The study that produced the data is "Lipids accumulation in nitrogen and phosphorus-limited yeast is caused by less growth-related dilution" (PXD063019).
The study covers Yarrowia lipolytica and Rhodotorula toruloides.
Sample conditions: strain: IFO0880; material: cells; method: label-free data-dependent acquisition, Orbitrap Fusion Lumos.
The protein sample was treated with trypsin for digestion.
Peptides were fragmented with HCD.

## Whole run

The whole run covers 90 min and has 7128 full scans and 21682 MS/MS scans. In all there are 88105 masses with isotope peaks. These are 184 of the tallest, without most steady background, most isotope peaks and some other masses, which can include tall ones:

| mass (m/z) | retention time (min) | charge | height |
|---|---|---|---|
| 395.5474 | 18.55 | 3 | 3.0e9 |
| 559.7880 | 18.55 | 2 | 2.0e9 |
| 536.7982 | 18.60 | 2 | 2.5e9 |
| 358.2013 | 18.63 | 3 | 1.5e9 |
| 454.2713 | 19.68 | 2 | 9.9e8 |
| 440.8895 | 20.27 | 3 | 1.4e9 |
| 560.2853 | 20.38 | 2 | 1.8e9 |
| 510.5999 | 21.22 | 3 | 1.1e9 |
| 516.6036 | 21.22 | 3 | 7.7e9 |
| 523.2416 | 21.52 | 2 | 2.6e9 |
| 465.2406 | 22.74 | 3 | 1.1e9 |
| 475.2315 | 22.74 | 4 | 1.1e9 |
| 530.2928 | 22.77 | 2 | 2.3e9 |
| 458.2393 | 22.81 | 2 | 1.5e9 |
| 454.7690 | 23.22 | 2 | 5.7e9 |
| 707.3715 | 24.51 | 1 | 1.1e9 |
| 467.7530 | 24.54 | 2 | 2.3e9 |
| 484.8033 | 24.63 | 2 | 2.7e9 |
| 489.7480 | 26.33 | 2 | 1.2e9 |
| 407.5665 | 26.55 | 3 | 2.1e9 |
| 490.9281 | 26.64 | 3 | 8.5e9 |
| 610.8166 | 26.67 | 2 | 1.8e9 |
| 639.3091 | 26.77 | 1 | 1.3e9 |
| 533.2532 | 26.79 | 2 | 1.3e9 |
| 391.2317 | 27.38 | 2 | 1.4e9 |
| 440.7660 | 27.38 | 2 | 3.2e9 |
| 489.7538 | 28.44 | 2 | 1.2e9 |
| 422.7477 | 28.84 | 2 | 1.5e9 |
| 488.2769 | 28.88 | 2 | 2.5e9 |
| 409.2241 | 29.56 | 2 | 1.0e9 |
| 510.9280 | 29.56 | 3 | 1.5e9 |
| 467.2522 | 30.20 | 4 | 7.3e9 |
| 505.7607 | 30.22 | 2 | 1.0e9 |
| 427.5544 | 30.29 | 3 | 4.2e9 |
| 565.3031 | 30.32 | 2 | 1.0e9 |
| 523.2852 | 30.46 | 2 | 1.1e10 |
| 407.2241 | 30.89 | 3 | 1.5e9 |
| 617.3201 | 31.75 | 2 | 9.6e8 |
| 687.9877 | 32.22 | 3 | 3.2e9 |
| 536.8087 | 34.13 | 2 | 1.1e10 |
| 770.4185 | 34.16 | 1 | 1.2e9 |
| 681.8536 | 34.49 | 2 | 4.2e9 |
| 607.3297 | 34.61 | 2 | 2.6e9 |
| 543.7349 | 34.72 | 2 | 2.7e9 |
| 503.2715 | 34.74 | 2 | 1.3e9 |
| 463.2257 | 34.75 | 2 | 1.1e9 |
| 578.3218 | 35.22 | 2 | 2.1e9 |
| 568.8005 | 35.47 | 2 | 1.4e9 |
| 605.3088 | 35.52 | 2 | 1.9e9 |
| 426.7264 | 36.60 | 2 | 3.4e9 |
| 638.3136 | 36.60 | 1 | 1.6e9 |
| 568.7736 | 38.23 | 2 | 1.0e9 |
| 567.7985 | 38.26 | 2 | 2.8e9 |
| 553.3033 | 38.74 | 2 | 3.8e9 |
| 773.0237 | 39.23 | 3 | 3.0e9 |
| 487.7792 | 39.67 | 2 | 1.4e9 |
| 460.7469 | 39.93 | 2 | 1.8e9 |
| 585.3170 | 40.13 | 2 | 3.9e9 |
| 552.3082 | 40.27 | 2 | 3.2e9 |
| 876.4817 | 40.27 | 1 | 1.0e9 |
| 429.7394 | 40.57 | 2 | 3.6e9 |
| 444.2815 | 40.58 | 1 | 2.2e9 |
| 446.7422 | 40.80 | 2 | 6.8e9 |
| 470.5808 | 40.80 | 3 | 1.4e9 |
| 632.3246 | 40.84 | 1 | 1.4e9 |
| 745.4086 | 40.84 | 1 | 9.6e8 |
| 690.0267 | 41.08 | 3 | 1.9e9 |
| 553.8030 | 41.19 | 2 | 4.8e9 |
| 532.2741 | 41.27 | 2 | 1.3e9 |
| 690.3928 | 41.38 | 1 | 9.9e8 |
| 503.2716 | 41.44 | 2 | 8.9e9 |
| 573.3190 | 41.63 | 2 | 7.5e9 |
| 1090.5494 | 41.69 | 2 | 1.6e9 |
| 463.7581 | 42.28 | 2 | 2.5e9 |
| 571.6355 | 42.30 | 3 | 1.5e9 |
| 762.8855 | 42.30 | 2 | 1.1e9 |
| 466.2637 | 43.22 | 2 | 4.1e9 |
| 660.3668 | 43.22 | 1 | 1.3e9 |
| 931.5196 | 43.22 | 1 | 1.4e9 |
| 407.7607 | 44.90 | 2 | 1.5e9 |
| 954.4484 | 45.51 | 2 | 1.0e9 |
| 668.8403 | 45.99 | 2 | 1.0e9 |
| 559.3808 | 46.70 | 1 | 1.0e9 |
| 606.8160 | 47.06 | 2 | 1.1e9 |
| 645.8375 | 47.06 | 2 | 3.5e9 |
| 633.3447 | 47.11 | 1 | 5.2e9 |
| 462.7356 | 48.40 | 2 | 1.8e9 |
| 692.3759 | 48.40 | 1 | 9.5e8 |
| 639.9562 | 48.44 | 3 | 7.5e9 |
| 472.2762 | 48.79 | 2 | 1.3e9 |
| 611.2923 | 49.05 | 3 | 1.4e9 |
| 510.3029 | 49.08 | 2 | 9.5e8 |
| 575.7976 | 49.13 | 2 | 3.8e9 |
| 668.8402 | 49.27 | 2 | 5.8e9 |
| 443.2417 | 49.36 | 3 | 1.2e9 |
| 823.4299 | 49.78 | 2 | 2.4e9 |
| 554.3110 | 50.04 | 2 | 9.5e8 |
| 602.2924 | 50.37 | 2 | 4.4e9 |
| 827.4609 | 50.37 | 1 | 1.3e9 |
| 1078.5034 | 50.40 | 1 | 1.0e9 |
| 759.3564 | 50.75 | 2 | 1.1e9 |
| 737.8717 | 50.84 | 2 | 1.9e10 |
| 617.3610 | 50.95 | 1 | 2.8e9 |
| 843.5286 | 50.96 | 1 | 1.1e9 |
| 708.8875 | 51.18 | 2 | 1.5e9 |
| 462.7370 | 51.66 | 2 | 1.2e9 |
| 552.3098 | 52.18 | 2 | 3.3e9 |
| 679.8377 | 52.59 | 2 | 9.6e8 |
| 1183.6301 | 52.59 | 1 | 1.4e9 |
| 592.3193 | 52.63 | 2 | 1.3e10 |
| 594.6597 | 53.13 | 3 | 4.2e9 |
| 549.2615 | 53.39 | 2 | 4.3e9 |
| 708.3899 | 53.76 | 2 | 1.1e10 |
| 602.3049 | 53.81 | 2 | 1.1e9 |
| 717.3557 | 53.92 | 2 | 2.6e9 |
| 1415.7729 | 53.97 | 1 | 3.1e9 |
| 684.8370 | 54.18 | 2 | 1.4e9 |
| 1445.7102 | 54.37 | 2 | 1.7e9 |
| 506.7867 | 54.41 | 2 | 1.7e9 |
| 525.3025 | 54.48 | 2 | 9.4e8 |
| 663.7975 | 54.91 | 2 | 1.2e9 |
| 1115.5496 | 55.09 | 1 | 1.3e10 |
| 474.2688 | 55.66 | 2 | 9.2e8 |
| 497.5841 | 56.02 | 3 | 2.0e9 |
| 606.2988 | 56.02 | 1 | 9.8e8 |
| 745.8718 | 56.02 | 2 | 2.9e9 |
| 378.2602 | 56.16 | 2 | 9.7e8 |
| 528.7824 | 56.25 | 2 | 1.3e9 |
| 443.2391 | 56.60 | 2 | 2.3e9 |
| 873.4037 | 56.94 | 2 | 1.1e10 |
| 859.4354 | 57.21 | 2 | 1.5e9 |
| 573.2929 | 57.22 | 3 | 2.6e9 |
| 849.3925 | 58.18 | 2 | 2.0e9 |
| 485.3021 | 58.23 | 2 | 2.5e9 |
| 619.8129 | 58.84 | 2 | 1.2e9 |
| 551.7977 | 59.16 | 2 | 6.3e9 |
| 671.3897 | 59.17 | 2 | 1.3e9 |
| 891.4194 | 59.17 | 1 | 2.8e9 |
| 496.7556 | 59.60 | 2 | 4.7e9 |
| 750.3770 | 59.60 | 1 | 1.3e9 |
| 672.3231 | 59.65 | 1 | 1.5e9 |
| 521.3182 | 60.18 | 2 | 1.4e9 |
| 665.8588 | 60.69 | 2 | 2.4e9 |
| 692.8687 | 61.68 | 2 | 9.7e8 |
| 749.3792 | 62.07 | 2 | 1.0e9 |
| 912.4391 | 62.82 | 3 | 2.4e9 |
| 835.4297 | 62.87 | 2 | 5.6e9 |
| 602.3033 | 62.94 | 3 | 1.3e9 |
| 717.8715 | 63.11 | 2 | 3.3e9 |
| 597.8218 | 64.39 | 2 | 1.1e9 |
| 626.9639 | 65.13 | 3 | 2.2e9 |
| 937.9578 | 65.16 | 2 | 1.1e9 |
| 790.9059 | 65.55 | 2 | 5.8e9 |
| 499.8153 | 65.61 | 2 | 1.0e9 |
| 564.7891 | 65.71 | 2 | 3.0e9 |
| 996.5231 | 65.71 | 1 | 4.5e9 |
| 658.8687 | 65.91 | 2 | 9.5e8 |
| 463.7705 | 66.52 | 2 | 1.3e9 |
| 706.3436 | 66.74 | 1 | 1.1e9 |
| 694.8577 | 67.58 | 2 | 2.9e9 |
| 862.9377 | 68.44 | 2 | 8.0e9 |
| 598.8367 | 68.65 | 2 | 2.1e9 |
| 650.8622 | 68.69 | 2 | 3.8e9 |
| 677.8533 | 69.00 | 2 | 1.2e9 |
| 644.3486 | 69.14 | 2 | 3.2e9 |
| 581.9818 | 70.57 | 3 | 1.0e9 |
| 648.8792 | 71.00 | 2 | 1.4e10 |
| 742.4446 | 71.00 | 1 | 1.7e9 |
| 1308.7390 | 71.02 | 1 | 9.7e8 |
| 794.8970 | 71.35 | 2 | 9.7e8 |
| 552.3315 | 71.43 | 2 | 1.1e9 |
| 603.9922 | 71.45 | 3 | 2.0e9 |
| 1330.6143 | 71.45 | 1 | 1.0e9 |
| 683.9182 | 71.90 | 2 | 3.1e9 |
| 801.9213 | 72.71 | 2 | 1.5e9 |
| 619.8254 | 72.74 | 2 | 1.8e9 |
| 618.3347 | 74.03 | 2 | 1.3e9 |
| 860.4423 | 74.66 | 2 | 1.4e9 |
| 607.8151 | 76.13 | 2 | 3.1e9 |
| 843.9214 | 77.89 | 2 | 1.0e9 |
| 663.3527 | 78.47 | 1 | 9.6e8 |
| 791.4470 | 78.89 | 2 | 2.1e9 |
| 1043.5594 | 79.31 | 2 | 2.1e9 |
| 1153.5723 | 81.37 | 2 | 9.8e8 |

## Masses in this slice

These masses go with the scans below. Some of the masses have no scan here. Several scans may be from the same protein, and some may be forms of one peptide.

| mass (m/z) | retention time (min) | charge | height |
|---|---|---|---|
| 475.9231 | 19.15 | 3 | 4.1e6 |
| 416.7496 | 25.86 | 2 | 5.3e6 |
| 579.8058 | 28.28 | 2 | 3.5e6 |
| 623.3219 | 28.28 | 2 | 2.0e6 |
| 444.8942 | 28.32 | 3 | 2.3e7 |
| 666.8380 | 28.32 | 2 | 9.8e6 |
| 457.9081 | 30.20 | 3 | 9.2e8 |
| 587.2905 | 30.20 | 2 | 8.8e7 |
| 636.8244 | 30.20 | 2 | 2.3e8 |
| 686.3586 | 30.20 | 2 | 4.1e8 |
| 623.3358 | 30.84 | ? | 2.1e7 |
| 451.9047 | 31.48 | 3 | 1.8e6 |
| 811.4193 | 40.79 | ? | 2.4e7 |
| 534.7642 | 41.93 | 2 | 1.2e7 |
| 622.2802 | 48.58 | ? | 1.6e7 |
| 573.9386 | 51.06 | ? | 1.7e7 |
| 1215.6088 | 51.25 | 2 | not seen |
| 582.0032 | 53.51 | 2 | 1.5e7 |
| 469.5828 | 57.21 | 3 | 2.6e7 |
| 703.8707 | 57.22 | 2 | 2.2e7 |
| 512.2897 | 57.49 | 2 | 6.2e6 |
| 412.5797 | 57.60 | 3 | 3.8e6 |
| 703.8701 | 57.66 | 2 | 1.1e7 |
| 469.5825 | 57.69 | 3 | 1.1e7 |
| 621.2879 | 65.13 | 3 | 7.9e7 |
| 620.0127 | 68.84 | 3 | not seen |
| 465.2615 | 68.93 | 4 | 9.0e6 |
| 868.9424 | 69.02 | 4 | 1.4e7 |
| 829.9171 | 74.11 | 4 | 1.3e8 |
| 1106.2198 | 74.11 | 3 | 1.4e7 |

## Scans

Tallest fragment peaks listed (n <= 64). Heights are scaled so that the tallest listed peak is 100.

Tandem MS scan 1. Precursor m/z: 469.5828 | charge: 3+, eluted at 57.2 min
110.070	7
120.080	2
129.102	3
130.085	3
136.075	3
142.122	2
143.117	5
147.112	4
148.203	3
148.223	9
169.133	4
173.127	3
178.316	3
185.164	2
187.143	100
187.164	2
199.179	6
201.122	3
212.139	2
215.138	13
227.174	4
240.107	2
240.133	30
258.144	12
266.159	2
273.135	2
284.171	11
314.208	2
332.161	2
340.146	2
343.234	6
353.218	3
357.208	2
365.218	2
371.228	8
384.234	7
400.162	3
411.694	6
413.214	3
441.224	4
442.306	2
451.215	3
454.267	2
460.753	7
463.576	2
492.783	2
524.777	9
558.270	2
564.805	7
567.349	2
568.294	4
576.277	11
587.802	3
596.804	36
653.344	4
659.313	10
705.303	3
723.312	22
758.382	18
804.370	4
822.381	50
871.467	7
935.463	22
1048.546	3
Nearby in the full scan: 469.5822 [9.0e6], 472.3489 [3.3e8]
Assignment: TLGSLIVM(+15.99)YEHK
Estimated confidence: firm, 99%
What each peak is:
- 147.112: y1
- 284.171: y2
- 413.214: y3
- 576.277: y4
- 723.312: y5
- 822.381: y6
- 411.694: y6++
- 935.463: y7
- 1048.546: y8
- 524.777: y8++
- 568.294: y9++
- 596.804: y10++
- 653.344: y11++
- 215.138: b2
- 129.102: y1-H2O
- 130.085: y1-NH3
- 266.159: y2-H2O
- 558.270: y4-H2O
- 659.313: y5-CH4SO
- 705.303: y5-H2O
- 758.382: y6-CH4SO
- 804.370: y6-H2O
- 871.467: y7-CH4SO
- 564.805: y10-CH4SO++
- 587.802: y10-H2O++
- 454.267: b5-H2O
- 567.349: b6-H2O
- 187.143: a2
- 463.576: parent-H2O+++
- 173.127: internal SL-CO
- 199.179: internal LI-CO
- 201.122: internal SL
- 227.174: internal LI
- 240.133: internal LGS-H2O
- 258.144: internal LGS
- 314.208: internal SLI
- 371.228: internal LGSL
- 110.070: Imm-H
- 136.075: Imm-Y

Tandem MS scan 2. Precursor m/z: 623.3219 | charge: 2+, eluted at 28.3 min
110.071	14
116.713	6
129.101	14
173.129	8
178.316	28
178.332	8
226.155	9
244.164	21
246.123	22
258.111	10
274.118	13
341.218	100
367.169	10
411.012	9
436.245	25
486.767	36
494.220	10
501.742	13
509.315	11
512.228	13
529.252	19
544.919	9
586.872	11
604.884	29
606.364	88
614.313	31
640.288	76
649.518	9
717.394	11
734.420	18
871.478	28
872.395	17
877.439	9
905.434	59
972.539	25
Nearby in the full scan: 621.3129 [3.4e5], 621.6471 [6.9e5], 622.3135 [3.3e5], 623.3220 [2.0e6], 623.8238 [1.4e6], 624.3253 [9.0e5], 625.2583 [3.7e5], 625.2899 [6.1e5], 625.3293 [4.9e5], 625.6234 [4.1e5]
Assignment: SWTHQPPAPPK
Estimated confidence: firm, 99%
What each peak is:
- 244.164: y2
- 341.218: y3
- 509.315: y5
- 606.364: y6
- 734.420: y7
- 871.478: y8
- 436.245: y8++
- 972.539: y9
- 486.767: y9++
- 274.118: b2
- 512.228: b4
- 640.288: b5
- 905.434: b8
- 501.742: b9++
- 129.101: y1-H2O
- 226.155: y2-H2O
- 717.394: y7-NH3
- 494.220: b4-H2O
- 246.123: a2
- 877.439: a8
- 614.313: parent-H2O++
- 110.071: Imm-H

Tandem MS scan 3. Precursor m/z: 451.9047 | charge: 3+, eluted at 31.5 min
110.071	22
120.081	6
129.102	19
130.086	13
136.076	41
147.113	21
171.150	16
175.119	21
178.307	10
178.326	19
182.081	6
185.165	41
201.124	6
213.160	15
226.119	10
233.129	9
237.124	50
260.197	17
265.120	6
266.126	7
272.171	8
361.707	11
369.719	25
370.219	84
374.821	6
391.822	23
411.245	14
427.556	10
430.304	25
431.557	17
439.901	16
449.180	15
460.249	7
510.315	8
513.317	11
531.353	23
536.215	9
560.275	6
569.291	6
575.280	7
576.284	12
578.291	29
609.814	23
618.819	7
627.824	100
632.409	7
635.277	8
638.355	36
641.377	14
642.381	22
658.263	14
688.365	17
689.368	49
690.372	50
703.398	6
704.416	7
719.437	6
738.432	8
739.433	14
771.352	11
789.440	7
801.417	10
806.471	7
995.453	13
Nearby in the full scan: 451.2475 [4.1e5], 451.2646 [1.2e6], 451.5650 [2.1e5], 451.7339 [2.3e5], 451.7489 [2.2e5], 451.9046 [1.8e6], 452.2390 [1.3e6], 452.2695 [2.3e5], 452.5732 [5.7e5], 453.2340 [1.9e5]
Assignment: VVDHD(-18.01)SSTTGLIK
Estimated confidence: tentative, 50%
Lower-ranked matches: VVD(-18.01)HDSSTTGLIK (speculative, 35%); VVDHDS(-18.01)STTGLIK (speculative, 5%)
What each peak is, assuming the first:
- 147.113: y1
- 260.197: y2
- 430.304: y4
- 531.353: y5
- 632.409: y6
- 719.437: y7
- 806.471: y8
- 578.291: y11++
- 627.824: y12++
- 226.119: b4++
- 635.277: b6
- 129.102: y1-H2O
- 130.086: y1-NH3
- 789.440: y8-NH3
- 569.291: y11-H2O++
- 618.819: y12-H2O++
- 171.150: a2
- 449.180: internal VDHD(-18.01)
- 110.071: Imm-H

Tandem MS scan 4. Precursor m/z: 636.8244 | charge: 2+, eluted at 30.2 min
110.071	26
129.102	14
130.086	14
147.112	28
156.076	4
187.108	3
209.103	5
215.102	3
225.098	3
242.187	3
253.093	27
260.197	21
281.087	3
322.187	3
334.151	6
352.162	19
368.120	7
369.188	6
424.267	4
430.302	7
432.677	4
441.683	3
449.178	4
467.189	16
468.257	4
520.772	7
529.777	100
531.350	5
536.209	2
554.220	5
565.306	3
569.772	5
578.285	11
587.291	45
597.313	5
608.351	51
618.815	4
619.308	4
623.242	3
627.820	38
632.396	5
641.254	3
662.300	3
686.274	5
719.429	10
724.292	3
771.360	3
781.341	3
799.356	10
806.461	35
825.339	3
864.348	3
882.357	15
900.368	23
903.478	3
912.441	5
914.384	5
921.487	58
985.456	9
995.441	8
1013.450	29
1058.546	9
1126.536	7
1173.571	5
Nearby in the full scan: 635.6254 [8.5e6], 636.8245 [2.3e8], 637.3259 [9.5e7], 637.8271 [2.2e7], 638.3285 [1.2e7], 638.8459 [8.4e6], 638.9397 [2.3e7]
Assignment: VDHDSSTTGLIK
Estimated confidence: firm, 99%
What each peak is:
- 147.112: y1
- 260.197: y2
- 430.302: y4
- 531.350: y5
- 632.396: y6
- 719.429: y7
- 806.461: y8
- 921.487: y9
- 1058.546: y10
- 529.777: y10++
- 1173.571: y11
- 587.291: y11++
- 215.102: b2
- 352.162: b3
- 467.189: b4
- 554.220: b5
- 641.254: b6
- 900.368: b9
- 1013.450: b10
- 1126.536: b11
- 129.102: y1-H2O
- 130.086: y1-NH3
- 242.187: y2-H2O
- 903.478: y9-H2O
- 520.772: y10-H2O++
- 578.285: y11-H2O++
- 334.151: b3-H2O
- 449.178: b4-H2O
- 536.209: b5-H2O
- 623.242: b6-H2O
- 724.292: b7-H2O
- 825.339: b8-H2O
- 882.357: b9-H2O
- 441.683: b9-H2O++
- 995.441: b10-H2O
- 187.108: a2
- 985.456: a10
- 627.820: parent-H2O++
- 225.098: internal DH-CO
- 253.093: internal DH
- 368.120: internal DHD
- 110.071: Imm-H

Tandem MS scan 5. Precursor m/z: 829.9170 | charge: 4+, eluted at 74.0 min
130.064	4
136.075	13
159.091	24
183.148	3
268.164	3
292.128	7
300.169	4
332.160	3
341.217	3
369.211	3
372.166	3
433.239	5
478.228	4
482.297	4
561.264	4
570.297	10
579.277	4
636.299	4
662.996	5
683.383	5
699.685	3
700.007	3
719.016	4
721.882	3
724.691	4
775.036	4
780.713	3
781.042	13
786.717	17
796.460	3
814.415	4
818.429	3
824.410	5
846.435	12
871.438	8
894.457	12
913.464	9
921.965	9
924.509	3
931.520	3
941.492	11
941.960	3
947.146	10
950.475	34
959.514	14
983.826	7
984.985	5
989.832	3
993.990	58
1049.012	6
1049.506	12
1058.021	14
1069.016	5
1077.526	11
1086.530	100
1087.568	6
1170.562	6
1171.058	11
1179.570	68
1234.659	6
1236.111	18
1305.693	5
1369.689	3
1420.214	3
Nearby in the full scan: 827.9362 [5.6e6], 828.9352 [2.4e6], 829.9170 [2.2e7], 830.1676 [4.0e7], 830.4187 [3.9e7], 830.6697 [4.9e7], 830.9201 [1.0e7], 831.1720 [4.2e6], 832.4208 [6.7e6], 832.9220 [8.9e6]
Assignment: VSYQTGPIIWGQSGTNGQHAFYQLIHQGTK
Estimated confidence: firm, 99%
What each peak is:
- 433.239: y4
- 570.297: y5
- 683.383: y6
- 796.460: y7
- 1234.659: y10
- 1305.693: y11
- 721.882: y12++
- 814.415: y14++
- 871.438: y15++
- 921.965: y16++
- 950.475: y17++
- 993.990: y18++
- 662.996: y18+++
- 1058.021: y19++
- 1086.530: y20++
- 724.691: y20+++
- 1179.570: y21++
- 786.717: y21+++
- 1236.111: y22++
- 824.410: y22+++
- 894.457: y24+++
- 1369.689: y25++
- 913.464: y25+++
- 1420.214: y26++
- 947.146: y26+++
- 989.832: y27+++
- 478.228: b4
- 579.277: b5
- 636.299: b6
- 846.435: b8
- 959.514: b9
- 941.960: y17-NH3++
- 984.985: y18-H2O++
- 1049.012: y19-H2O++
- 1049.506: y19-NH3++
- 1077.526: y20-H2O++
- 1170.562: y21-H2O++
- 1171.058: y21-NH3++
- 332.160: b3-H2O
- 561.264: b5-H2O
- 931.520: a9
- 268.164: internal GPI
- 292.128: internal YQ
- 300.169: internal IW
- 369.211: internal TGPI
- 372.166: internal WGQ
- 136.075: Imm-Y
- 159.091: Imm-W

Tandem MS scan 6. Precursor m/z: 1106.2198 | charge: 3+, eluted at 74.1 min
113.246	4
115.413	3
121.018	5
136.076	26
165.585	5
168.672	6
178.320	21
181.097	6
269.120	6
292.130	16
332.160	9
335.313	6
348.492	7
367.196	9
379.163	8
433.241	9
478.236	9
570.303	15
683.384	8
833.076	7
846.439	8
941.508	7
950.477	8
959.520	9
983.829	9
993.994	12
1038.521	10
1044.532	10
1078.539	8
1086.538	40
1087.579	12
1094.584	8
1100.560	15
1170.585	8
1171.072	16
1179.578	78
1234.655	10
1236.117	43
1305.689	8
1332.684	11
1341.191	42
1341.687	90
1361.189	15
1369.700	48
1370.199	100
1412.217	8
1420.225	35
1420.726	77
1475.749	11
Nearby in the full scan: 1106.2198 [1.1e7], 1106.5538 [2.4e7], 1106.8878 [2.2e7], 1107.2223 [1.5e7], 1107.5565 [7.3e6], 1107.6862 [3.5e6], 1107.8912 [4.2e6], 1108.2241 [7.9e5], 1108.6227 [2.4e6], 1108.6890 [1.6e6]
Same neutral mass as scan 5, in a different charge state and at about the same time. Shared peaks include that scan's y11, y17++, y18++, y20++, y21++, y22++, y25++ and y26++.
Assignment: VSYQTGPIIWGQSGTNGQHAFYQLIHQGTK
Estimated confidence: good, 90%
What each peak is:
- 433.241: y4
- 570.303: y5
- 683.384: y6
- 1087.579: y9
- 1234.655: y10
- 1305.689: y11
- 950.477: y17++
- 993.994: y18++
- 1086.538: y20++
- 1179.578: y21++
- 1236.117: y22++
- 1341.191: y24++
- 1369.700: y25++
- 1420.225: y26++
- 478.236: b4
- 846.439: b8
- 959.520: b9
- 1170.585: y21-H2O++
- 1171.072: y21-NH3++
- 1332.684: y24-NH3++
- 1361.189: y25-NH3++
- 1475.749: y27-NH3++
- 332.160: b3-H2O
- 941.508: b9-H2O
- 1100.560: parent-NH3+++
- 292.130: internal YQ
- 379.163: internal SYQ
- 136.076: Imm-Y
- 1341.687: y24++ 13C
- 1370.199: y25++ 13C
- 1420.726: y26++ 13C

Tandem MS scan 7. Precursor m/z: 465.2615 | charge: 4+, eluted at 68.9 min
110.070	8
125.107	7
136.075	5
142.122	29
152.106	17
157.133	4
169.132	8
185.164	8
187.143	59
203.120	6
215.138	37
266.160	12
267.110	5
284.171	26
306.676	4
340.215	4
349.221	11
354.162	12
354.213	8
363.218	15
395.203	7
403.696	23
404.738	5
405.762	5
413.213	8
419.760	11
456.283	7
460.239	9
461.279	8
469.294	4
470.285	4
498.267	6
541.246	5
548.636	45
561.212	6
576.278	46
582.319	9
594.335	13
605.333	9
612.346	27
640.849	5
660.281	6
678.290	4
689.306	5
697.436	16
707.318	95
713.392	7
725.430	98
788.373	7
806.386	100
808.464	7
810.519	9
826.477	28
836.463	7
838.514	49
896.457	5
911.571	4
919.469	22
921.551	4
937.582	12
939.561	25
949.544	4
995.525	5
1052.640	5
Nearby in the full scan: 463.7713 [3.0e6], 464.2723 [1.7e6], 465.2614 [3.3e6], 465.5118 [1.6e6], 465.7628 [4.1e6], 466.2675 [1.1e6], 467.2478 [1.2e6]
Against scan 1, the neutral mass is about 451.29 Da heavier. Recurring here: that scan's y2, y3 and y4.
Assignment: LTPRTLGSLIVMYEHK
Estimated confidence: firm, 99%
What each peak is:
- 284.171: y2
- 413.213: y3
- 576.278: y4
- 707.318: y5
- 354.162: y5++
- 806.386: y6
- 403.696: y6++
- 919.469: y7
- 460.239: y7++
- 548.636: y14+++
- 582.319: y15+++
- 215.138: b2
- 826.477: b8
- 939.561: b9
- 470.285: b9++
- 1052.640: b10
- 266.160: y2-H2O
- 395.203: y3-H2O
- 689.306: y5-H2O
- 788.373: y6-H2O
- 808.464: b8-H2O
- 404.738: b8-H2O++
- 921.551: b9-H2O
- 461.279: b9-H2O++
- 187.143: a2
- 911.571: a9
- 267.110: internal EH
- 561.212: internal MYEH
- 612.346: internal PRTLGS
- 110.070: Imm-H
- 136.075: Imm-Y

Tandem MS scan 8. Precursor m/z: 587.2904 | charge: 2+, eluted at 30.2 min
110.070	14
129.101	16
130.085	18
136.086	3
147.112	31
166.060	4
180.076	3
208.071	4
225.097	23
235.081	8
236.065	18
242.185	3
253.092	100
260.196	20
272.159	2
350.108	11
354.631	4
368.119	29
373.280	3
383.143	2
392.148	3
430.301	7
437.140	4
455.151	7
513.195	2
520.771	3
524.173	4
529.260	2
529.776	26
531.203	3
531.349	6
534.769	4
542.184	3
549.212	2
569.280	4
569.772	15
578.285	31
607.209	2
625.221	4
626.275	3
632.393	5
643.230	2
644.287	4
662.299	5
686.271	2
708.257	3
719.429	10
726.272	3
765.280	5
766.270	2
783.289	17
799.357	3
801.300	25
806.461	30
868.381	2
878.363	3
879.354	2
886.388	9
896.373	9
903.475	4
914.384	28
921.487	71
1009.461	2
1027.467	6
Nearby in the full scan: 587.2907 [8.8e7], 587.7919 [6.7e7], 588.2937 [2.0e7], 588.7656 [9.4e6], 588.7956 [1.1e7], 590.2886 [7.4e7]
Against scan 4, this peptide measures about 99.07 Da lighter. The two peak together, so the shorter may have broken off the longer in the ion source. Recurring here: that scan's y2, y4, y5, y6, y7, y8, y9 and y10++. Shifted by that mass: scan 4's b3 to 253.092 (b2 here), b4 to 368.119 (b3 here), b5 to 455.151 (b4 here), b6 to 542.184 (b5 here), b9 to 801.300 (b8 here).
Assignment: DHDSSTTGLIK
Estimated confidence: firm, 99%
What each peak is:
- 147.112: y1
- 260.196: y2
- 373.280: y3
- 430.301: y4
- 531.349: y5
- 632.393: y6
- 719.429: y7
- 806.461: y8
- 921.487: y9
- 529.776: y10++
- 253.092: b2
- 368.119: b3
- 455.151: b4
- 542.184: b5
- 643.230: b6
- 801.300: b8
- 914.384: b9
- 1027.467: b10
- 129.101: y1-H2O
- 130.085: y1-NH3
- 242.185: y2-H2O
- 903.475: y9-H2O
- 520.771: y10-H2O++
- 235.081: b2-H2O
- 350.108: b3-H2O
- 437.140: b4-H2O
- 524.173: b5-H2O
- 625.221: b6-H2O
- 726.272: b7-H2O
- 783.289: b8-H2O
- 392.148: b8-H2O++
- 896.373: b9-H2O
- 1009.461: b10-H2O
- 225.097: a2
- 886.388: a9
- 578.285: parent-H2O++
- 272.159: internal TGL
- 110.070: Imm-H

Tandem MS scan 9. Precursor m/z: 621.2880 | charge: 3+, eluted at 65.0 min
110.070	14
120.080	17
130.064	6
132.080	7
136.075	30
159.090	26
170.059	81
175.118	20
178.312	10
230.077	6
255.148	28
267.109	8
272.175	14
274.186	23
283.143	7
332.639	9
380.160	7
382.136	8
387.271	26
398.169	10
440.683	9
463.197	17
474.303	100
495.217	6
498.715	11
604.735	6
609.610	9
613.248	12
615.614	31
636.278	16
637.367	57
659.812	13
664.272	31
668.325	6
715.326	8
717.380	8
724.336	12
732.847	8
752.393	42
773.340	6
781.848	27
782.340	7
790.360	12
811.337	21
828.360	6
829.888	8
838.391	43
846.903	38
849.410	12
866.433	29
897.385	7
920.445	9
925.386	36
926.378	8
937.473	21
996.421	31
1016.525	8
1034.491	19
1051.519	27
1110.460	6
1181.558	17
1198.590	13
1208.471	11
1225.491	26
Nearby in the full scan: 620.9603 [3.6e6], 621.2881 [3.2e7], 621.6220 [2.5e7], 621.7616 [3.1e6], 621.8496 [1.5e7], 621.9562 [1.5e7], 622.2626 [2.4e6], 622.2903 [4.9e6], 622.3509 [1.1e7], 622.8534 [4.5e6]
Assignment: no reliable match

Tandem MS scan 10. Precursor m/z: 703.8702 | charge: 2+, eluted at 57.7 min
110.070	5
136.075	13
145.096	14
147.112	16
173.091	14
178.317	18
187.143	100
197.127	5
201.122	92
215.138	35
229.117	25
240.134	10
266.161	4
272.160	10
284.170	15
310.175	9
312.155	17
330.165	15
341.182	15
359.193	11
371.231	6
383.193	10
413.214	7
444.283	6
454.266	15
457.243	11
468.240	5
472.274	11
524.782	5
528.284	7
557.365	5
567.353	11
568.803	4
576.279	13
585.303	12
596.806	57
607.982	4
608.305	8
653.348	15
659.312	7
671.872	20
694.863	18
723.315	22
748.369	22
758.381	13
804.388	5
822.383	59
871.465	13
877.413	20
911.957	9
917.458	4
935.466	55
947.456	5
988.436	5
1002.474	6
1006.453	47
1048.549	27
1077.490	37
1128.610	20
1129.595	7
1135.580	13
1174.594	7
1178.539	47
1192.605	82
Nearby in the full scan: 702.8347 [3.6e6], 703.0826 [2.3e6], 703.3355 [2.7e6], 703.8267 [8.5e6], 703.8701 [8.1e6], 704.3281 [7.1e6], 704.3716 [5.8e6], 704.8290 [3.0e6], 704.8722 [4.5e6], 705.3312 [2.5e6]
Same neutral mass as scan 1, in a different charge state. Shared peaks include that scan's y4, y5, y6, y7, y8, y8++, y10++ and y11++.
Assignment: TLGSLIVM(+15.99)YEHK
Estimated confidence: firm, 99%
What each peak is:
- 147.112: y1
- 284.170: y2
- 413.214: y3
- 576.279: y4
- 723.315: y5
- 822.383: y6
- 935.466: y7
- 468.240: y7++
- 1048.549: y8
- 524.782: y8++
- 1135.580: y9
- 1192.605: y10
- 596.806: y10++
- 653.348: y11++
- 215.138: b2
- 272.160: b3
- 359.193: b4
- 472.274: b5
- 266.161: y2-H2O
- 659.312: y5-CH4SO
- 758.381: y6-CH4SO
- 871.465: y7-CH4SO
- 917.458: y7-H2O
- 1128.610: y10-CH4SO
- 1174.594: y10-H2O
- 197.127: b2-H2O
- 341.182: b4-H2O
- 454.266: b5-H2O
- 567.353: b6-H2O
- 187.143: a2
- 444.283: a5
- 671.872: parent-CH4SO++
- 694.863: parent-H2O++
- 201.122: internal SL
- 371.231: internal LGSL
- 110.070: Imm-H
- 136.075: Imm-Y

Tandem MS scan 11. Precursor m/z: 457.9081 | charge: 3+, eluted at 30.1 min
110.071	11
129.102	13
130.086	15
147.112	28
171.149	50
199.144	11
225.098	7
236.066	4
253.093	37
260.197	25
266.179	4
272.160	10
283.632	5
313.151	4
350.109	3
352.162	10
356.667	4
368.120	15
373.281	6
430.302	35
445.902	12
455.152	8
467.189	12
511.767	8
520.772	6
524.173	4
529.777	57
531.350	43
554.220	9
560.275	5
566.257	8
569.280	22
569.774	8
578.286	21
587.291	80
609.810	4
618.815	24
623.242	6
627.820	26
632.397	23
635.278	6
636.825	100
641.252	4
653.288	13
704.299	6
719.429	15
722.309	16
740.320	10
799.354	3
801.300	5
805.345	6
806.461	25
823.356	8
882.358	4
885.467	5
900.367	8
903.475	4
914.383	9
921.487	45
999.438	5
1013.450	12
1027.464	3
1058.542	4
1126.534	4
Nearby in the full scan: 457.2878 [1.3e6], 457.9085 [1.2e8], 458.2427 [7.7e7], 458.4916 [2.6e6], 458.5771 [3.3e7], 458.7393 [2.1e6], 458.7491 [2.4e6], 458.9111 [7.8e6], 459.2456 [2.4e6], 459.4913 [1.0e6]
Against scan 4, this peptide measures about 99.07 Da heavier. The two peak together, so the shorter may have broken off the longer in the ion source. Recurring here: scan 4's y5, y6, y7, y8, y9, y10, y10++ and y11++. Shifted by that mass: that scan's b4 to 566.257 (b5 here), b5 to 653.288 (b6 here), b6 to 740.320 (b7 here), b9 to 999.438 (b10 here).
Assignment: VVDHDSSTTGLIK
Estimated confidence: firm, 99%
What each peak is:
- 147.112: y1
- 260.197: y2
- 373.281: y3
- 430.302: y4
- 531.350: y5
- 266.179: y5++
- 632.397: y6
- 719.429: y7
- 806.461: y8
- 921.487: y9
- 1058.542: y10
- 529.777: y10++
- 587.291: y11++
- 636.825: y12++
- 199.144: b2
- 566.257: b5
- 283.632: b5++
- 653.288: b6
- 740.320: b7
- 999.438: b10
- 129.102: y1-H2O
- 130.086: y1-NH3
- 903.475: y9-H2O
- 520.772: y10-H2O++
- 578.286: y11-H2O++
- 627.820: y12-H2O++
- 635.278: b6-H2O
- 722.309: b7-H2O
- 823.356: b8-H2O
- 171.149: a2
- 225.098: internal DH-CO
- 253.093: internal DH
- 272.160: internal TGL
- 352.162: internal VDH
- 368.120: internal DHD
- 455.152: internal DHDS
- 467.189: internal VDHD
- 110.071: Imm-H

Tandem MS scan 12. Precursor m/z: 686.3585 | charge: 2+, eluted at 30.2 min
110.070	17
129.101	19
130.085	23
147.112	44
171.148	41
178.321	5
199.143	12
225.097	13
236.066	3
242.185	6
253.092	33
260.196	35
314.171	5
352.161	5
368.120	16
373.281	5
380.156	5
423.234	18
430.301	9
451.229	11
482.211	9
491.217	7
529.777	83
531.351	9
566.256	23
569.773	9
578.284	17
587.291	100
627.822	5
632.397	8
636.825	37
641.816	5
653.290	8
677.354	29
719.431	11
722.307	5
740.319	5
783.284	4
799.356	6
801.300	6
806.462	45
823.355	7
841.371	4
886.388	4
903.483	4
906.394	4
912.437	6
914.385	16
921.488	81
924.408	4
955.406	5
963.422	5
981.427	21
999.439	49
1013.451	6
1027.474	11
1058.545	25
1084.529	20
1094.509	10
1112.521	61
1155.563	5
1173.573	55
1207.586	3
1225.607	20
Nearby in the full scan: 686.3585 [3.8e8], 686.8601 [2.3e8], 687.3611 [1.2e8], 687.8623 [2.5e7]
Same neutral mass as scan 11, at another charge and at about the same time. Recurring here: that scan's y6, y7, y8, y9, y10, y10++, y11++ and y12++.
Assignment: VVDHDSSTTGLIK
Estimated confidence: firm, 99%
What each peak is:
- 147.112: y1
- 260.196: y2
- 373.281: y3
- 430.301: y4
- 531.351: y5
- 632.397: y6
- 719.431: y7
- 806.462: y8
- 921.488: y9
- 1058.545: y10
- 529.777: y10++
- 1173.573: y11
- 587.291: y11++
- 636.825: y12++
- 199.143: b2
- 314.171: b3
- 451.229: b4
- 566.256: b5
- 653.290: b6
- 740.319: b7
- 841.371: b8
- 999.439: b10
- 1112.521: b11
- 1225.607: b12
- 129.101: y1-H2O
- 130.085: y1-NH3
- 242.185: y2-H2O
- 903.483: y9-H2O
- 1155.563: y11-H2O
- 578.284: y11-H2O++
- 627.822: y12-H2O++
- 722.307: b7-H2O
- 823.355: b8-H2O
- 924.408: b9-H2O
- 981.427: b10-H2O
- 491.217: b10-H2O++
- 1094.509: b11-H2O
- 1207.586: b12-H2O
- 171.148: a2
- 423.234: a4
- 1084.529: a11
- 677.354: parent-H2O++
- 225.097: internal DH-CO
- 253.092: internal DH
- 352.161: internal VDH
- 368.120: internal DHD
- 110.070: Imm-H

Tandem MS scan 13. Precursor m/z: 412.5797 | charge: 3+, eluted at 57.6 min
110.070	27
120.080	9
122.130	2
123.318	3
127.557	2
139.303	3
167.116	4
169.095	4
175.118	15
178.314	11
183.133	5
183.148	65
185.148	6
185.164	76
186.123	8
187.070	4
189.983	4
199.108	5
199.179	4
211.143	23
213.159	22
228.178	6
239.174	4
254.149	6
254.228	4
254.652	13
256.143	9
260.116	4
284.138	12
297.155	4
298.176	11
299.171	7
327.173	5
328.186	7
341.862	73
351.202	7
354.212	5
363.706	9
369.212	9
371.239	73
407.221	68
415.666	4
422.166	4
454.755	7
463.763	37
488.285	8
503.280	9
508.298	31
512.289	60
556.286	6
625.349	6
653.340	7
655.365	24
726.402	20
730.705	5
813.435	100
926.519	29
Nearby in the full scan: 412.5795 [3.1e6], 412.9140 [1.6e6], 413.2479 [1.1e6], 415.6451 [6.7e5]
Assignment: LVPLSAFHPVR
Estimated confidence: firm, 99%
What each peak is:
- 175.118: y1
- 371.239: y3
- 186.123: y3++
- 508.298: y4
- 254.652: y4++
- 655.365: y5
- 328.186: y5++
- 726.402: y6
- 363.706: y6++
- 813.435: y7
- 407.221: y7++
- 926.519: y8
- 463.763: y8++
- 512.289: y9++
- 341.862: y9+++
- 213.159: b2
- 354.212: y3-NH3
- 454.755: y8-H2O++
- 503.280: y9-H2O++
- 185.164: a2
- 183.148: internal PL-CO
- 211.143: internal PL
- 298.176: internal PLS
- 369.212: internal PLSA
- 653.340: internal PLSAFH
- 110.070: Imm-H
- 120.080: Imm-F

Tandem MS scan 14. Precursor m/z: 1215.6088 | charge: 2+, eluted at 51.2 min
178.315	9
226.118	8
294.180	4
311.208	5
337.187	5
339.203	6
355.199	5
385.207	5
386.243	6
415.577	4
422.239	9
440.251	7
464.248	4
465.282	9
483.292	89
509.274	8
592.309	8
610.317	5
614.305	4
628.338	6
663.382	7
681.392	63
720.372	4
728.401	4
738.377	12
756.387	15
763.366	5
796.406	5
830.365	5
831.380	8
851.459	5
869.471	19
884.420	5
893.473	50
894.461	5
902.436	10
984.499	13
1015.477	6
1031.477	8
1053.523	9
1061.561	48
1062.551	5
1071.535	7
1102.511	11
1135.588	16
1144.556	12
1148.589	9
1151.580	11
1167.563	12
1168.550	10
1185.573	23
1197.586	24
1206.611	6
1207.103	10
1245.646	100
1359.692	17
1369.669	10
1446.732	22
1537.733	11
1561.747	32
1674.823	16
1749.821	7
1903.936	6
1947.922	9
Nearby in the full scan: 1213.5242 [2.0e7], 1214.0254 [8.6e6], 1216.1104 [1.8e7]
Assignment: AGPLTSTQIDSNPSPAPDPTPPAAK
Estimated confidence: firm, 99%
What each peak is:
- 386.243: y4
- 483.292: y5
- 681.392: y7
- 796.406: y8
- 893.473: y9
- 1061.561: y11
- 1148.589: y12
- 1245.646: y13
- 1359.692: y14
- 1446.732: y15
- 1561.747: y16
- 1674.823: y17
- 1903.936: y19
- 1151.580: y23++
- 226.118: b3
- 339.203: b4
- 440.251: b5
- 628.338: b7
- 756.387: b8
- 869.471: b9
- 984.499: b10
- 1071.535: b11
- 1185.573: b12
- 1369.669: b14
- 1537.733: b16
- 1749.821: b18
- 1947.922: b20
- 663.382: y7-H2O
- 422.239: b5-H2O
- 509.274: b6-H2O
- 610.317: b7-H2O
- 738.377: b8-H2O
- 851.459: b9-H2O
- 1053.523: b11-H2O
- 1167.563: b12-H2O
- 1168.550: b12-NH3
- 311.208: a4
- 1206.611: parent-H2O++
- 1207.103: parent-NH3++
- 337.187: internal PPAA
- 464.248: internal PTPPA

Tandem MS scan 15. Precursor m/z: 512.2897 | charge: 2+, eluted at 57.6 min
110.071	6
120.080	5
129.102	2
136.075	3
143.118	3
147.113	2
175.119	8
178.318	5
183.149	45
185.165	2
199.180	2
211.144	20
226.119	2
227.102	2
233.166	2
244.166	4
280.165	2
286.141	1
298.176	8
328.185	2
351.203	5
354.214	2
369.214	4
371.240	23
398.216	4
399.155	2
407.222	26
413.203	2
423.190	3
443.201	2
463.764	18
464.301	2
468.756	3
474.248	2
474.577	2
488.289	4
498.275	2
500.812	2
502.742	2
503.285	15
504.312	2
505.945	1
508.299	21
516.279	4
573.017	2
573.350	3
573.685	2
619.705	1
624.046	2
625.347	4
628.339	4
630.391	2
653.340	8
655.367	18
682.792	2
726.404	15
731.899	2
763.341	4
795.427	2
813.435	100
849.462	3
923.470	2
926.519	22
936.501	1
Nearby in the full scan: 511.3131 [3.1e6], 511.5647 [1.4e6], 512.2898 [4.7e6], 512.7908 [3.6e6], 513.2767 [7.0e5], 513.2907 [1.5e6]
Compared with scan 13, the neutral mass is about 212.15 Da lighter. The peaks in common include scan 13's y4, y5, y5++, y6, y7, y7++, y8 and y8++.
Assignment: PLSAFHPVR
Estimated confidence: firm, 99%
What each peak is:
- 175.119: y1
- 371.240: y3
- 508.299: y4
- 655.367: y5
- 328.185: y5++
- 726.404: y6
- 813.435: y7
- 407.222: y7++
- 926.519: y8
- 463.764: y8++
- 211.144: b2
- 298.176: b3
- 369.214: b4
- 516.279: b5
- 653.340: b6
- 849.462: b8
- 354.214: y3-NH3
- 795.427: y7-H2O
- 398.216: y7-H2O++
- 280.165: b3-H2O
- 351.203: b4-H2O
- 498.275: b5-H2O
- 183.149: a2
- 488.289: a5
- 625.347: a6
- 503.285: parent-H2O++
- 443.201: internal SAFH
- 110.071: Imm-H
- 120.080: Imm-F

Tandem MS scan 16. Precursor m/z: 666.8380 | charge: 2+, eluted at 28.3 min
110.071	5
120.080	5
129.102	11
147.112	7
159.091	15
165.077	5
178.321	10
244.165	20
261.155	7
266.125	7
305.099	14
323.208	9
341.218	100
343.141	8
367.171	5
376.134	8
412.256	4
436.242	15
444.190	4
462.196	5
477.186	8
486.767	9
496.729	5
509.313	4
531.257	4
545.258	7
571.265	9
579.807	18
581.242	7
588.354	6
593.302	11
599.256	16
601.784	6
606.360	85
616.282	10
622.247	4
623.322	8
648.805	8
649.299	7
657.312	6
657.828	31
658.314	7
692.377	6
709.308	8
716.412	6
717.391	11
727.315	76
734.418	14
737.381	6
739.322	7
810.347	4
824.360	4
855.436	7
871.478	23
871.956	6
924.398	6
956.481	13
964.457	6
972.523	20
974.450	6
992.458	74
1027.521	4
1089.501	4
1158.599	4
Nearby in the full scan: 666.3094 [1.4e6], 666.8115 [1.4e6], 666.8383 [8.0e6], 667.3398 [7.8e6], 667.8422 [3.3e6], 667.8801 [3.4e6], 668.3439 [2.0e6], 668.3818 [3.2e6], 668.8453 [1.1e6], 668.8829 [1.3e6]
Compared with scan 2, this peptide measures about 87.03 Da heavier. Recurring here: scan 2's y3, y5, y6, y7, y8, y8++, y9 and y9++. Shifted by that mass, divided by the ion's charge: that scan's b4 to 599.256 (b5 here), b5 to 727.315 (b6 here), b8 to 992.458 (b9 here), b9++ to 545.258 (b10++ here).
Assignment: SSWTHQPPAPPK
Estimated confidence: firm, 99%
What each peak is:
- 147.112: y1
- 244.165: y2
- 341.218: y3
- 412.256: y4
- 509.313: y5
- 606.360: y6
- 734.418: y7
- 871.478: y8
- 436.242: y8++
- 972.523: y9
- 486.767: y9++
- 1158.599: y10
- 579.807: y10++
- 623.322: y11++
- 462.196: b4
- 599.256: b5
- 727.315: b6
- 824.360: b7
- 992.458: b9
- 496.729: b9++
- 1089.501: b10
- 545.258: b10++
- 129.102: y1-H2O
- 323.208: y3-H2O
- 717.391: y7-NH3
- 343.141: b3-H2O
- 444.190: b4-H2O
- 581.242: b5-H2O
- 709.308: b6-H2O
- 974.450: b9-H2O
- 571.265: a5
- 964.457: a9
- 657.828: parent-H2O++
- 266.125: internal HQ
- 367.171: internal THQ
- 110.071: Imm-H
- 159.091: Imm-W

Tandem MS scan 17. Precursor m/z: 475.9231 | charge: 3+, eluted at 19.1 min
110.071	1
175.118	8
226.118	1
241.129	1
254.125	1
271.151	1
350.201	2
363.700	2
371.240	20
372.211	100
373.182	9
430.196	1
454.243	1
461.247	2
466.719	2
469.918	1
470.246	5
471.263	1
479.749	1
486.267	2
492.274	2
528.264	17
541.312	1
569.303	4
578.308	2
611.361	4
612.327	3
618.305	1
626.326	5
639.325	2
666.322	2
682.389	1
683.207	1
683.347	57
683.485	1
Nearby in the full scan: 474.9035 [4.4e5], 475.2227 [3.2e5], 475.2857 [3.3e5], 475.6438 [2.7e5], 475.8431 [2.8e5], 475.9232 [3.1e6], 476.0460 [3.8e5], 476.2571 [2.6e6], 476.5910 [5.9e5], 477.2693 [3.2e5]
Assignment: NRVTPDTRDPVR
Estimated confidence: firm, 99%
What each peak is:
- 175.118: y1
- 371.240: y3
- 486.267: y4
- 372.211: y6++
- 578.308: y10++
- 271.151: b2
- 471.263: b4
- 683.347: b6
- 528.264: b9++
- 626.326: b11++
- 363.700: y6-NH3++
- 569.303: y10-H2O++
- 254.125: b2-NH3
- 454.243: b4-NH3
- 666.322: b6-NH3
- 469.918: parent-H2O+++
- 470.246: parent-NH3+++
- 373.182: internal DTR

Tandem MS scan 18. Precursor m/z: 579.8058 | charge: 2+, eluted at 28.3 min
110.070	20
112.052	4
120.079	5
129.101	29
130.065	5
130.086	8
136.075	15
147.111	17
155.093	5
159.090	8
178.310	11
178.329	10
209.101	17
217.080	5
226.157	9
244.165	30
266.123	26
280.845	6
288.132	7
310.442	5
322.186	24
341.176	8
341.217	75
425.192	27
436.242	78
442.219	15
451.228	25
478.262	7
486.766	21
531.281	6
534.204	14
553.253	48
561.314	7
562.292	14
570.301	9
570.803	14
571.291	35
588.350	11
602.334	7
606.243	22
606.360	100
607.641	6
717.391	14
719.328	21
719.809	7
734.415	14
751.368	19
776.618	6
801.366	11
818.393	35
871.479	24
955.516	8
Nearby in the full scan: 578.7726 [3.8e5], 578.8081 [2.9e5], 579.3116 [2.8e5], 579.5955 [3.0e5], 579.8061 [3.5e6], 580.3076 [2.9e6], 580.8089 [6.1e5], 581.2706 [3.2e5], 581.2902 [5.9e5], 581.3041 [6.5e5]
Compared with scan 2, this peptide measures about 87.03 Da lighter. The two peak together, so the shorter may have broken off the longer in the ion source. Recurring here: scan 2's y2, y3, y6, y7, y8, y8++ and y9++. Moved by the same mass: scan 2's b4 to 425.192 (b3 here), b5 to 553.253 (b4 here), b8 to 818.393 (b7 here).
Assignment: WTHQPPAPPK
Estimated confidence: firm, 99%
What each peak is:
- 147.111: y1
- 244.165: y2
- 341.217: y3
- 606.360: y6
- 734.415: y7
- 871.479: y8
- 436.242: y8++
- 486.766: y9++
- 288.132: b2
- 425.192: b3
- 553.253: b4
- 818.393: b7
- 129.101: y1-H2O
- 130.086: y1-NH3
- 717.391: y7-NH3
- 801.366: b7-NH3
- 570.803: parent-H2O++
- 571.291: parent-NH3++
- 266.123: internal HQ
- 110.070: Imm-H
- 159.090: Imm-W

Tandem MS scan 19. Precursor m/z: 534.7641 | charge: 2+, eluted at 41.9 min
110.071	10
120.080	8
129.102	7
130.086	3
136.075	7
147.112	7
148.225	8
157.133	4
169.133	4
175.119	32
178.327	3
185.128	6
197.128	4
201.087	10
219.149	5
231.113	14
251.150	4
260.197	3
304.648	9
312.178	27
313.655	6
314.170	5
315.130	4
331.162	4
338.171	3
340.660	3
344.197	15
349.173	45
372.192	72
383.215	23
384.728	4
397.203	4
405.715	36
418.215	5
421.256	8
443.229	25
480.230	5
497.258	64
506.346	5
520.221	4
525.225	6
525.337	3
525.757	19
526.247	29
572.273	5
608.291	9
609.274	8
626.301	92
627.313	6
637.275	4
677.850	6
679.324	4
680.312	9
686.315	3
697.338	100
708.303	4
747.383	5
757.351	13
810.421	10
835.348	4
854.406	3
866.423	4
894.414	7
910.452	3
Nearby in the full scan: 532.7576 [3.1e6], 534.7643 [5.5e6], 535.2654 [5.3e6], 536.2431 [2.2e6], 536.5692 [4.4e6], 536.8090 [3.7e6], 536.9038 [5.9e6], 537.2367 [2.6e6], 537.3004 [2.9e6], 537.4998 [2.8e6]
Assignment: (-17.03)-QFLAENAHR
Estimated confidence: firm, 99%
What each peak is:
- 175.119: y1
- 312.178: y2
- 383.215: y3
- 497.258: y4
- 626.301: y5
- 313.655: y5++
- 697.338: y6
- 349.173: y6++
- 810.421: y7
- 405.715: y7++
- 372.192: b3
- 443.229: b4
- 572.273: b5
- 686.315: b6
- 757.351: b7
- 894.414: b8
- 480.230: y4-NH3
- 608.291: y5-H2O
- 609.274: y5-NH3
- 304.648: y5-H2O++
- 679.324: y6-H2O
- 680.312: y6-NH3
- 340.660: y6-NH3++
- 397.203: y7-NH3++
- 231.113: a2
- 344.197: a3
- 525.757: parent-H2O++
- 526.247: parent-NH3++
- 157.133: internal LA-CO
- 185.128: internal LA
- 201.087: internal AE
- 314.170: internal LAE
- 315.130: internal AEN
- 110.071: Imm-H
- 120.080: Imm-F

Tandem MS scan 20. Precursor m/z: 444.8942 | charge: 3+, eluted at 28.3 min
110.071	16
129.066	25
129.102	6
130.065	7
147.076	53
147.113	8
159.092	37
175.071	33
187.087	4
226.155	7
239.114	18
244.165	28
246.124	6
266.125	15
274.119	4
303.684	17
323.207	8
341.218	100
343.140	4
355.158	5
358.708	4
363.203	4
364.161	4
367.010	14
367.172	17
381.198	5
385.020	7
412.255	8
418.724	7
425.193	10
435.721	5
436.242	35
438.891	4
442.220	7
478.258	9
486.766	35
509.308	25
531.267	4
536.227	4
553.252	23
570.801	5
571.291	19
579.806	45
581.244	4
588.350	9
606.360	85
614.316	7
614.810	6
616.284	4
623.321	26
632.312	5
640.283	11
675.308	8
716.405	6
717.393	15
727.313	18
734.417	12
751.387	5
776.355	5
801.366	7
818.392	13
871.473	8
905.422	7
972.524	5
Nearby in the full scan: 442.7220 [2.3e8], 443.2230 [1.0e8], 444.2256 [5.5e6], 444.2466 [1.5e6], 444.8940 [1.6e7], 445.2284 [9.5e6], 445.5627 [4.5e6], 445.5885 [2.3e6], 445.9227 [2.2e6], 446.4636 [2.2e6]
Same neutral mass as scan 16, in a different charge state and at about the same time. Recurring here: that scan's y6, y7, y8, y8++, y9, y9++, y10++ and y11++.
Assignment: SSWTHQPPAPPK
Estimated confidence: firm, 99%
What each peak is:
- 147.113: y1
- 244.165: y2
- 341.218: y3
- 412.255: y4
- 509.308: y5
- 606.360: y6
- 303.684: y6++
- 734.417: y7
- 871.473: y8
- 436.242: y8++
- 972.524: y9
- 486.766: y9++
- 579.806: y10++
- 623.321: y11++
- 175.071: b2
- 727.313: b6
- 364.161: b6++
- 129.102: y1-H2O
- 226.155: y2-H2O
- 323.207: y3-H2O
- 717.393: y7-NH3
- 478.258: y9-NH3++
- 570.801: y10-H2O++
- 571.291: y10-NH3++
- 614.316: y11-H2O++
- 614.810: y11-NH3++
- 343.140: b3-H2O
- 581.244: b5-H2O
- 355.158: b6-H2O++
- 147.076: a2
- 438.891: parent-H2O+++
- 239.114: internal TH
- 246.124: internal SW-CO
- 266.125: internal HQ
- 274.119: internal SW
- 363.203: internal PPAP
- 367.172: internal THQ
- 425.193: internal WTH
- 553.252: internal WTHQ
- 110.071: Imm-H
- 159.092: Imm-W

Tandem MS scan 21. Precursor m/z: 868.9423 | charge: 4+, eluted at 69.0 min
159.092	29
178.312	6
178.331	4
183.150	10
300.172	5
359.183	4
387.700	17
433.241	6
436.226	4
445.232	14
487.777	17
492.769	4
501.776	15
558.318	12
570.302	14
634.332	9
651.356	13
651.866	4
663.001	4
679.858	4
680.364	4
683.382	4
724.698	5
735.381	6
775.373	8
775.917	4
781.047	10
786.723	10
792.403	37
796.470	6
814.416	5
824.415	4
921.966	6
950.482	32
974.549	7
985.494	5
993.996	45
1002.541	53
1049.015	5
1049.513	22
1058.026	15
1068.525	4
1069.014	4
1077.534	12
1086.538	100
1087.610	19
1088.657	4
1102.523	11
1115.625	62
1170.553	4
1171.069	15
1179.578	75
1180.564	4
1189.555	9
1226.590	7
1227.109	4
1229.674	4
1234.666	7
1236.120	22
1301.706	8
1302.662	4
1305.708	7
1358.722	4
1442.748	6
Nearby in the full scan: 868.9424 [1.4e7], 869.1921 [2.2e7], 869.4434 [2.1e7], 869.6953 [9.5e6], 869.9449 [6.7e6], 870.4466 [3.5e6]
Compared with scan 5, this peptide measures about 156.10 Da heavier. The peaks in common include scan 5's y18+++, y19++, y20++, y20+++, y21++, y21+++, y22++ and y22+++. Moved by the same mass: scan 5's b4 to 634.332 (b5 here), b5 to 735.381 (b6 here), b6 to 792.403 (b7 here), b8 to 1002.541 (b9 here), b9 to 1115.625 (b10 here).
Assignment: RVSYQTGPIIWGQSGTNGQHAFYQLIHQGTK
Estimated confidence: firm, 99%
What each peak is:
- 433.241: y4
- 570.302: y5
- 683.382: y6
- 796.470: y7
- 1234.666: y10
- 1305.708: y11
- 1442.748: y12
- 814.416: y14++
- 921.966: y16++
- 950.482: y17++
- 993.996: y18++
- 663.001: y18+++
- 1058.026: y19++
- 1086.538: y20++
- 724.698: y20+++
- 1179.578: y21++
- 786.723: y21+++
- 1236.120: y22++
- 824.415: y22+++
- 634.332: b5
- 735.381: b6
- 792.403: b7
- 445.232: b8++
- 1002.541: b9
- 501.776: b9++
- 1115.625: b10
- 558.318: b10++
- 1301.706: b11
- 651.356: b11++
- 1358.722: b12
- 1049.015: y19-H2O++
- 1049.513: y19-NH3++
- 1077.534: y20-H2O++
- 1171.069: y21-NH3++
- 1227.109: y22-H2O++
- 775.373: b7-NH3
- 387.700: b7-H2O++
- 436.226: b8-H2O++
- 492.769: b9-H2O++
- 974.549: a9
- 300.172: internal IW
- 159.092: Imm-W

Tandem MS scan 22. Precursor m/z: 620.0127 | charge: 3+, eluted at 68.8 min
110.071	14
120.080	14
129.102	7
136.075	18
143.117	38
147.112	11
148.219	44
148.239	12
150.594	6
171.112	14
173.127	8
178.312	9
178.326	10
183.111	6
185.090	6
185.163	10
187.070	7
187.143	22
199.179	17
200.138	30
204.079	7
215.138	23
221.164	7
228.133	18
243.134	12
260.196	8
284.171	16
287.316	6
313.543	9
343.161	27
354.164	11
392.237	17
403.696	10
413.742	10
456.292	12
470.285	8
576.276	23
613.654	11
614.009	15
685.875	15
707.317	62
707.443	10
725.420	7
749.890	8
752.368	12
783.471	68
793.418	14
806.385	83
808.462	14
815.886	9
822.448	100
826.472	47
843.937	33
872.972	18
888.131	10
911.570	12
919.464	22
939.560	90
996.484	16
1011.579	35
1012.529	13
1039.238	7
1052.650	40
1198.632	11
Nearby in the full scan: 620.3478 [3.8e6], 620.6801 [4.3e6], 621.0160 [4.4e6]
Same neutral mass as scan 7, at another charge and at about the same time. Recurring here: that scan's b10, y2, y4, y5, y5++, y6, y6++ and y7.
Assignment: LTPRTLGSLIVMYEHK
Estimated confidence: firm, 99%
What each peak is:
- 147.112: y1
- 284.171: y2
- 576.276: y4
- 707.317: y5
- 354.164: y5++
- 806.385: y6
- 403.696: y6++
- 919.464: y7
- 822.448: y14++
- 872.972: y15++
- 215.138: b2
- 826.472: b8
- 413.742: b8++
- 939.560: b9
- 470.285: b9++
- 1052.650: b10
- 129.102: y1-H2O
- 808.462: b8-H2O
- 187.143: a2
- 911.570: a9
- 614.009: parent-H2O+++
- 143.117: internal LG-CO
- 171.112: internal LG
- 110.071: Imm-H
- 136.075: Imm-Y

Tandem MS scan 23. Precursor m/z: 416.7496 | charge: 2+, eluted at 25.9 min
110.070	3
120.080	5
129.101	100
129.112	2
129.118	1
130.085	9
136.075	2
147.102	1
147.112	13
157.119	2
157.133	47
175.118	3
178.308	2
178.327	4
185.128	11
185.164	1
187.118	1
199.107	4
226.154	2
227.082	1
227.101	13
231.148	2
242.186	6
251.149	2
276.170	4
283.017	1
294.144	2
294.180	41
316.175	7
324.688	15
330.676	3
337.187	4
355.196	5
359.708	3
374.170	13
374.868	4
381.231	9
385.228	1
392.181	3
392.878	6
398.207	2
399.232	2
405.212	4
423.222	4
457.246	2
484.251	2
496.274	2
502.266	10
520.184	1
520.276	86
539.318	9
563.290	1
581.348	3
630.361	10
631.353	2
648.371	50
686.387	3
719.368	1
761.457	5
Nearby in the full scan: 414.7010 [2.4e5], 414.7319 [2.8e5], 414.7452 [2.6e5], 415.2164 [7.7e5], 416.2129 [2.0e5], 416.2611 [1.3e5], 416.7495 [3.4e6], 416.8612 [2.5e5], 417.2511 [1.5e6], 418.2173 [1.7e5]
Assignment: ALKPEFK
Estimated confidence: firm, 99%
What each peak is:
- 147.112: y1
- 294.180: y2
- 423.222: y3
- 520.276: y4
- 648.371: y5
- 324.688: y5++
- 761.457: y6
- 381.231: y6++
- 185.128: b2
- 539.318: b5
- 686.387: b6
- 129.101: y1-H2O
- 130.085: y1-NH3
- 276.170: y2-H2O
- 405.212: y3-H2O
- 502.266: y4-H2O
- 630.361: y5-H2O
- 316.175: y5-NH3++
- 157.133: a2
- 199.107: internal PE-CO
- 226.154: internal KP
- 227.101: internal PE
- 242.186: internal LK
- 337.187: internal KPE-H2O
- 355.196: internal KPE
- 374.170: internal PEF
- 120.080: Imm-F

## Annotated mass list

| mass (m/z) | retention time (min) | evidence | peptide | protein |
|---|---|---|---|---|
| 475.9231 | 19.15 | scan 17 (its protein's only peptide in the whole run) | NRVTPDTRDPVR | COQ4 (rests on one peptide) |
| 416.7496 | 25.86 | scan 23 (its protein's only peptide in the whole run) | ALKPEFK | Transcription initiation factor IIF subunit beta (A0A0K3CLB1) (rests on one peptide) |
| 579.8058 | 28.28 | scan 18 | WTHQPPAPPK | Uncharacterized protein (A0A0K3CP07) |
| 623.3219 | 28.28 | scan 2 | SWTHQPPAPPK | Uncharacterized protein (A0A0K3CP07) |
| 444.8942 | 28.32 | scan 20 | SSWTHQPPAPPK | Uncharacterized protein (A0A0K3CP07) |
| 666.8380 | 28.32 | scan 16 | SSWTHQPPAPPK | Uncharacterized protein (A0A0K3CP07) |
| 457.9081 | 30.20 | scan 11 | VVDHDSSTTGLIK | Glucose-6-phosphate isomerase (A0A2T0A2N0) |
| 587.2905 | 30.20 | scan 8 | DHDSSTTGLIK | Glucose-6-phosphate isomerase (A0A2T0A2N0) |
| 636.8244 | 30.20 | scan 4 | VDHDSSTTGLIK | Glucose-6-phosphate isomerase (A0A2T0A2N0) |
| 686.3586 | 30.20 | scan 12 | VVDHDSSTTGLIK | Glucose-6-phosphate isomerase (A0A2T0A2N0) |
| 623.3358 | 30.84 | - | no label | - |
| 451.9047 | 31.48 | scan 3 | VVDHD(-18.01)SSTTGLIK (site uncertain) | Glucose-6-phosphate isomerase (A0A2T0A2N0) |
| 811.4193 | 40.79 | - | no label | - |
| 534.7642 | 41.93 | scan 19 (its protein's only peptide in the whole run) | (-17.03)-QFLAENAHR | RHTO0S25e00320g1_1 (A0A061BMR1) (rests on one peptide) |
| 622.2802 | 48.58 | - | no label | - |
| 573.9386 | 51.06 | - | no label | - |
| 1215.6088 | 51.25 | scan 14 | AGPLTSTQIDSNPSPAPDPTPPAAK | Uncharacterized protein (A0A0K3CP07) |
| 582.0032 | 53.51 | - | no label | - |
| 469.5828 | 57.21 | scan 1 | TLGSLIVM(+15.99)YEHK | Glucose-6-phosphate isomerase (A0A2T0A2N0) |
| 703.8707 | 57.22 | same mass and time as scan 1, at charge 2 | TLGSLIVM(+15.99)YEHK | Glucose-6-phosphate isomerase (A0A2T0A2N0) |
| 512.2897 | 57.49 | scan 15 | PLSAFHPVR | Uncharacterized protein (A0A0K3CP07) |
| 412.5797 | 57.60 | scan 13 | LVPLSAFHPVR | Uncharacterized protein (A0A0K3CP07) |
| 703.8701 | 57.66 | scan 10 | TLGSLIVM(+15.99)YEHK | Glucose-6-phosphate isomerase (A0A2T0A2N0) |
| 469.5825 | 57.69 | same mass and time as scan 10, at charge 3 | TLGSLIVM(+15.99)YEHK | Glucose-6-phosphate isomerase (A0A2T0A2N0) |
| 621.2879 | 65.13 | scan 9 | no label | - |
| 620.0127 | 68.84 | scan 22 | LTPRTLGSLIVMYEHK | Glucose-6-phosphate isomerase (A0A2T0A2N0) |
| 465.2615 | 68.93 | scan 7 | LTPRTLGSLIVMYEHK | Glucose-6-phosphate isomerase (A0A2T0A2N0) |
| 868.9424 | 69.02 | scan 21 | RVSYQTGPIIWGQSGTNGQHAFYQLIHQGTK | Glucose-6-phosphate isomerase (A0A2T0A2N0) |
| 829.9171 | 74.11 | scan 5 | VSYQTGPIIWGQSGTNGQHAFYQLIHQGTK | Glucose-6-phosphate isomerase (A0A2T0A2N0) |
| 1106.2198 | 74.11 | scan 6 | VSYQTGPIIWGQSGTNGQHAFYQLIHQGTK | Glucose-6-phosphate isomerase (A0A2T0A2N0) |

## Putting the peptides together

- Scans 1, 3, 4, 5, 6, 7, 8, 10, 11, 12, 21 and 22: 7 peptides of Glucose-6-phosphate isomerase (AAT19DRAFT_9589, A0A2T0A2N0). These scans cover residues 372-402, 480-495 and 533-545 of its 551 residues.
- Scans 2, 13, 14, 15, 16, 18 and 20: 6 peptides of Uncharacterized protein (FGENESH: predicted gene_14.134, A0A0K3CP07). These scans cover residues 15-25, 68-92 and 227-238 of its 268 residues.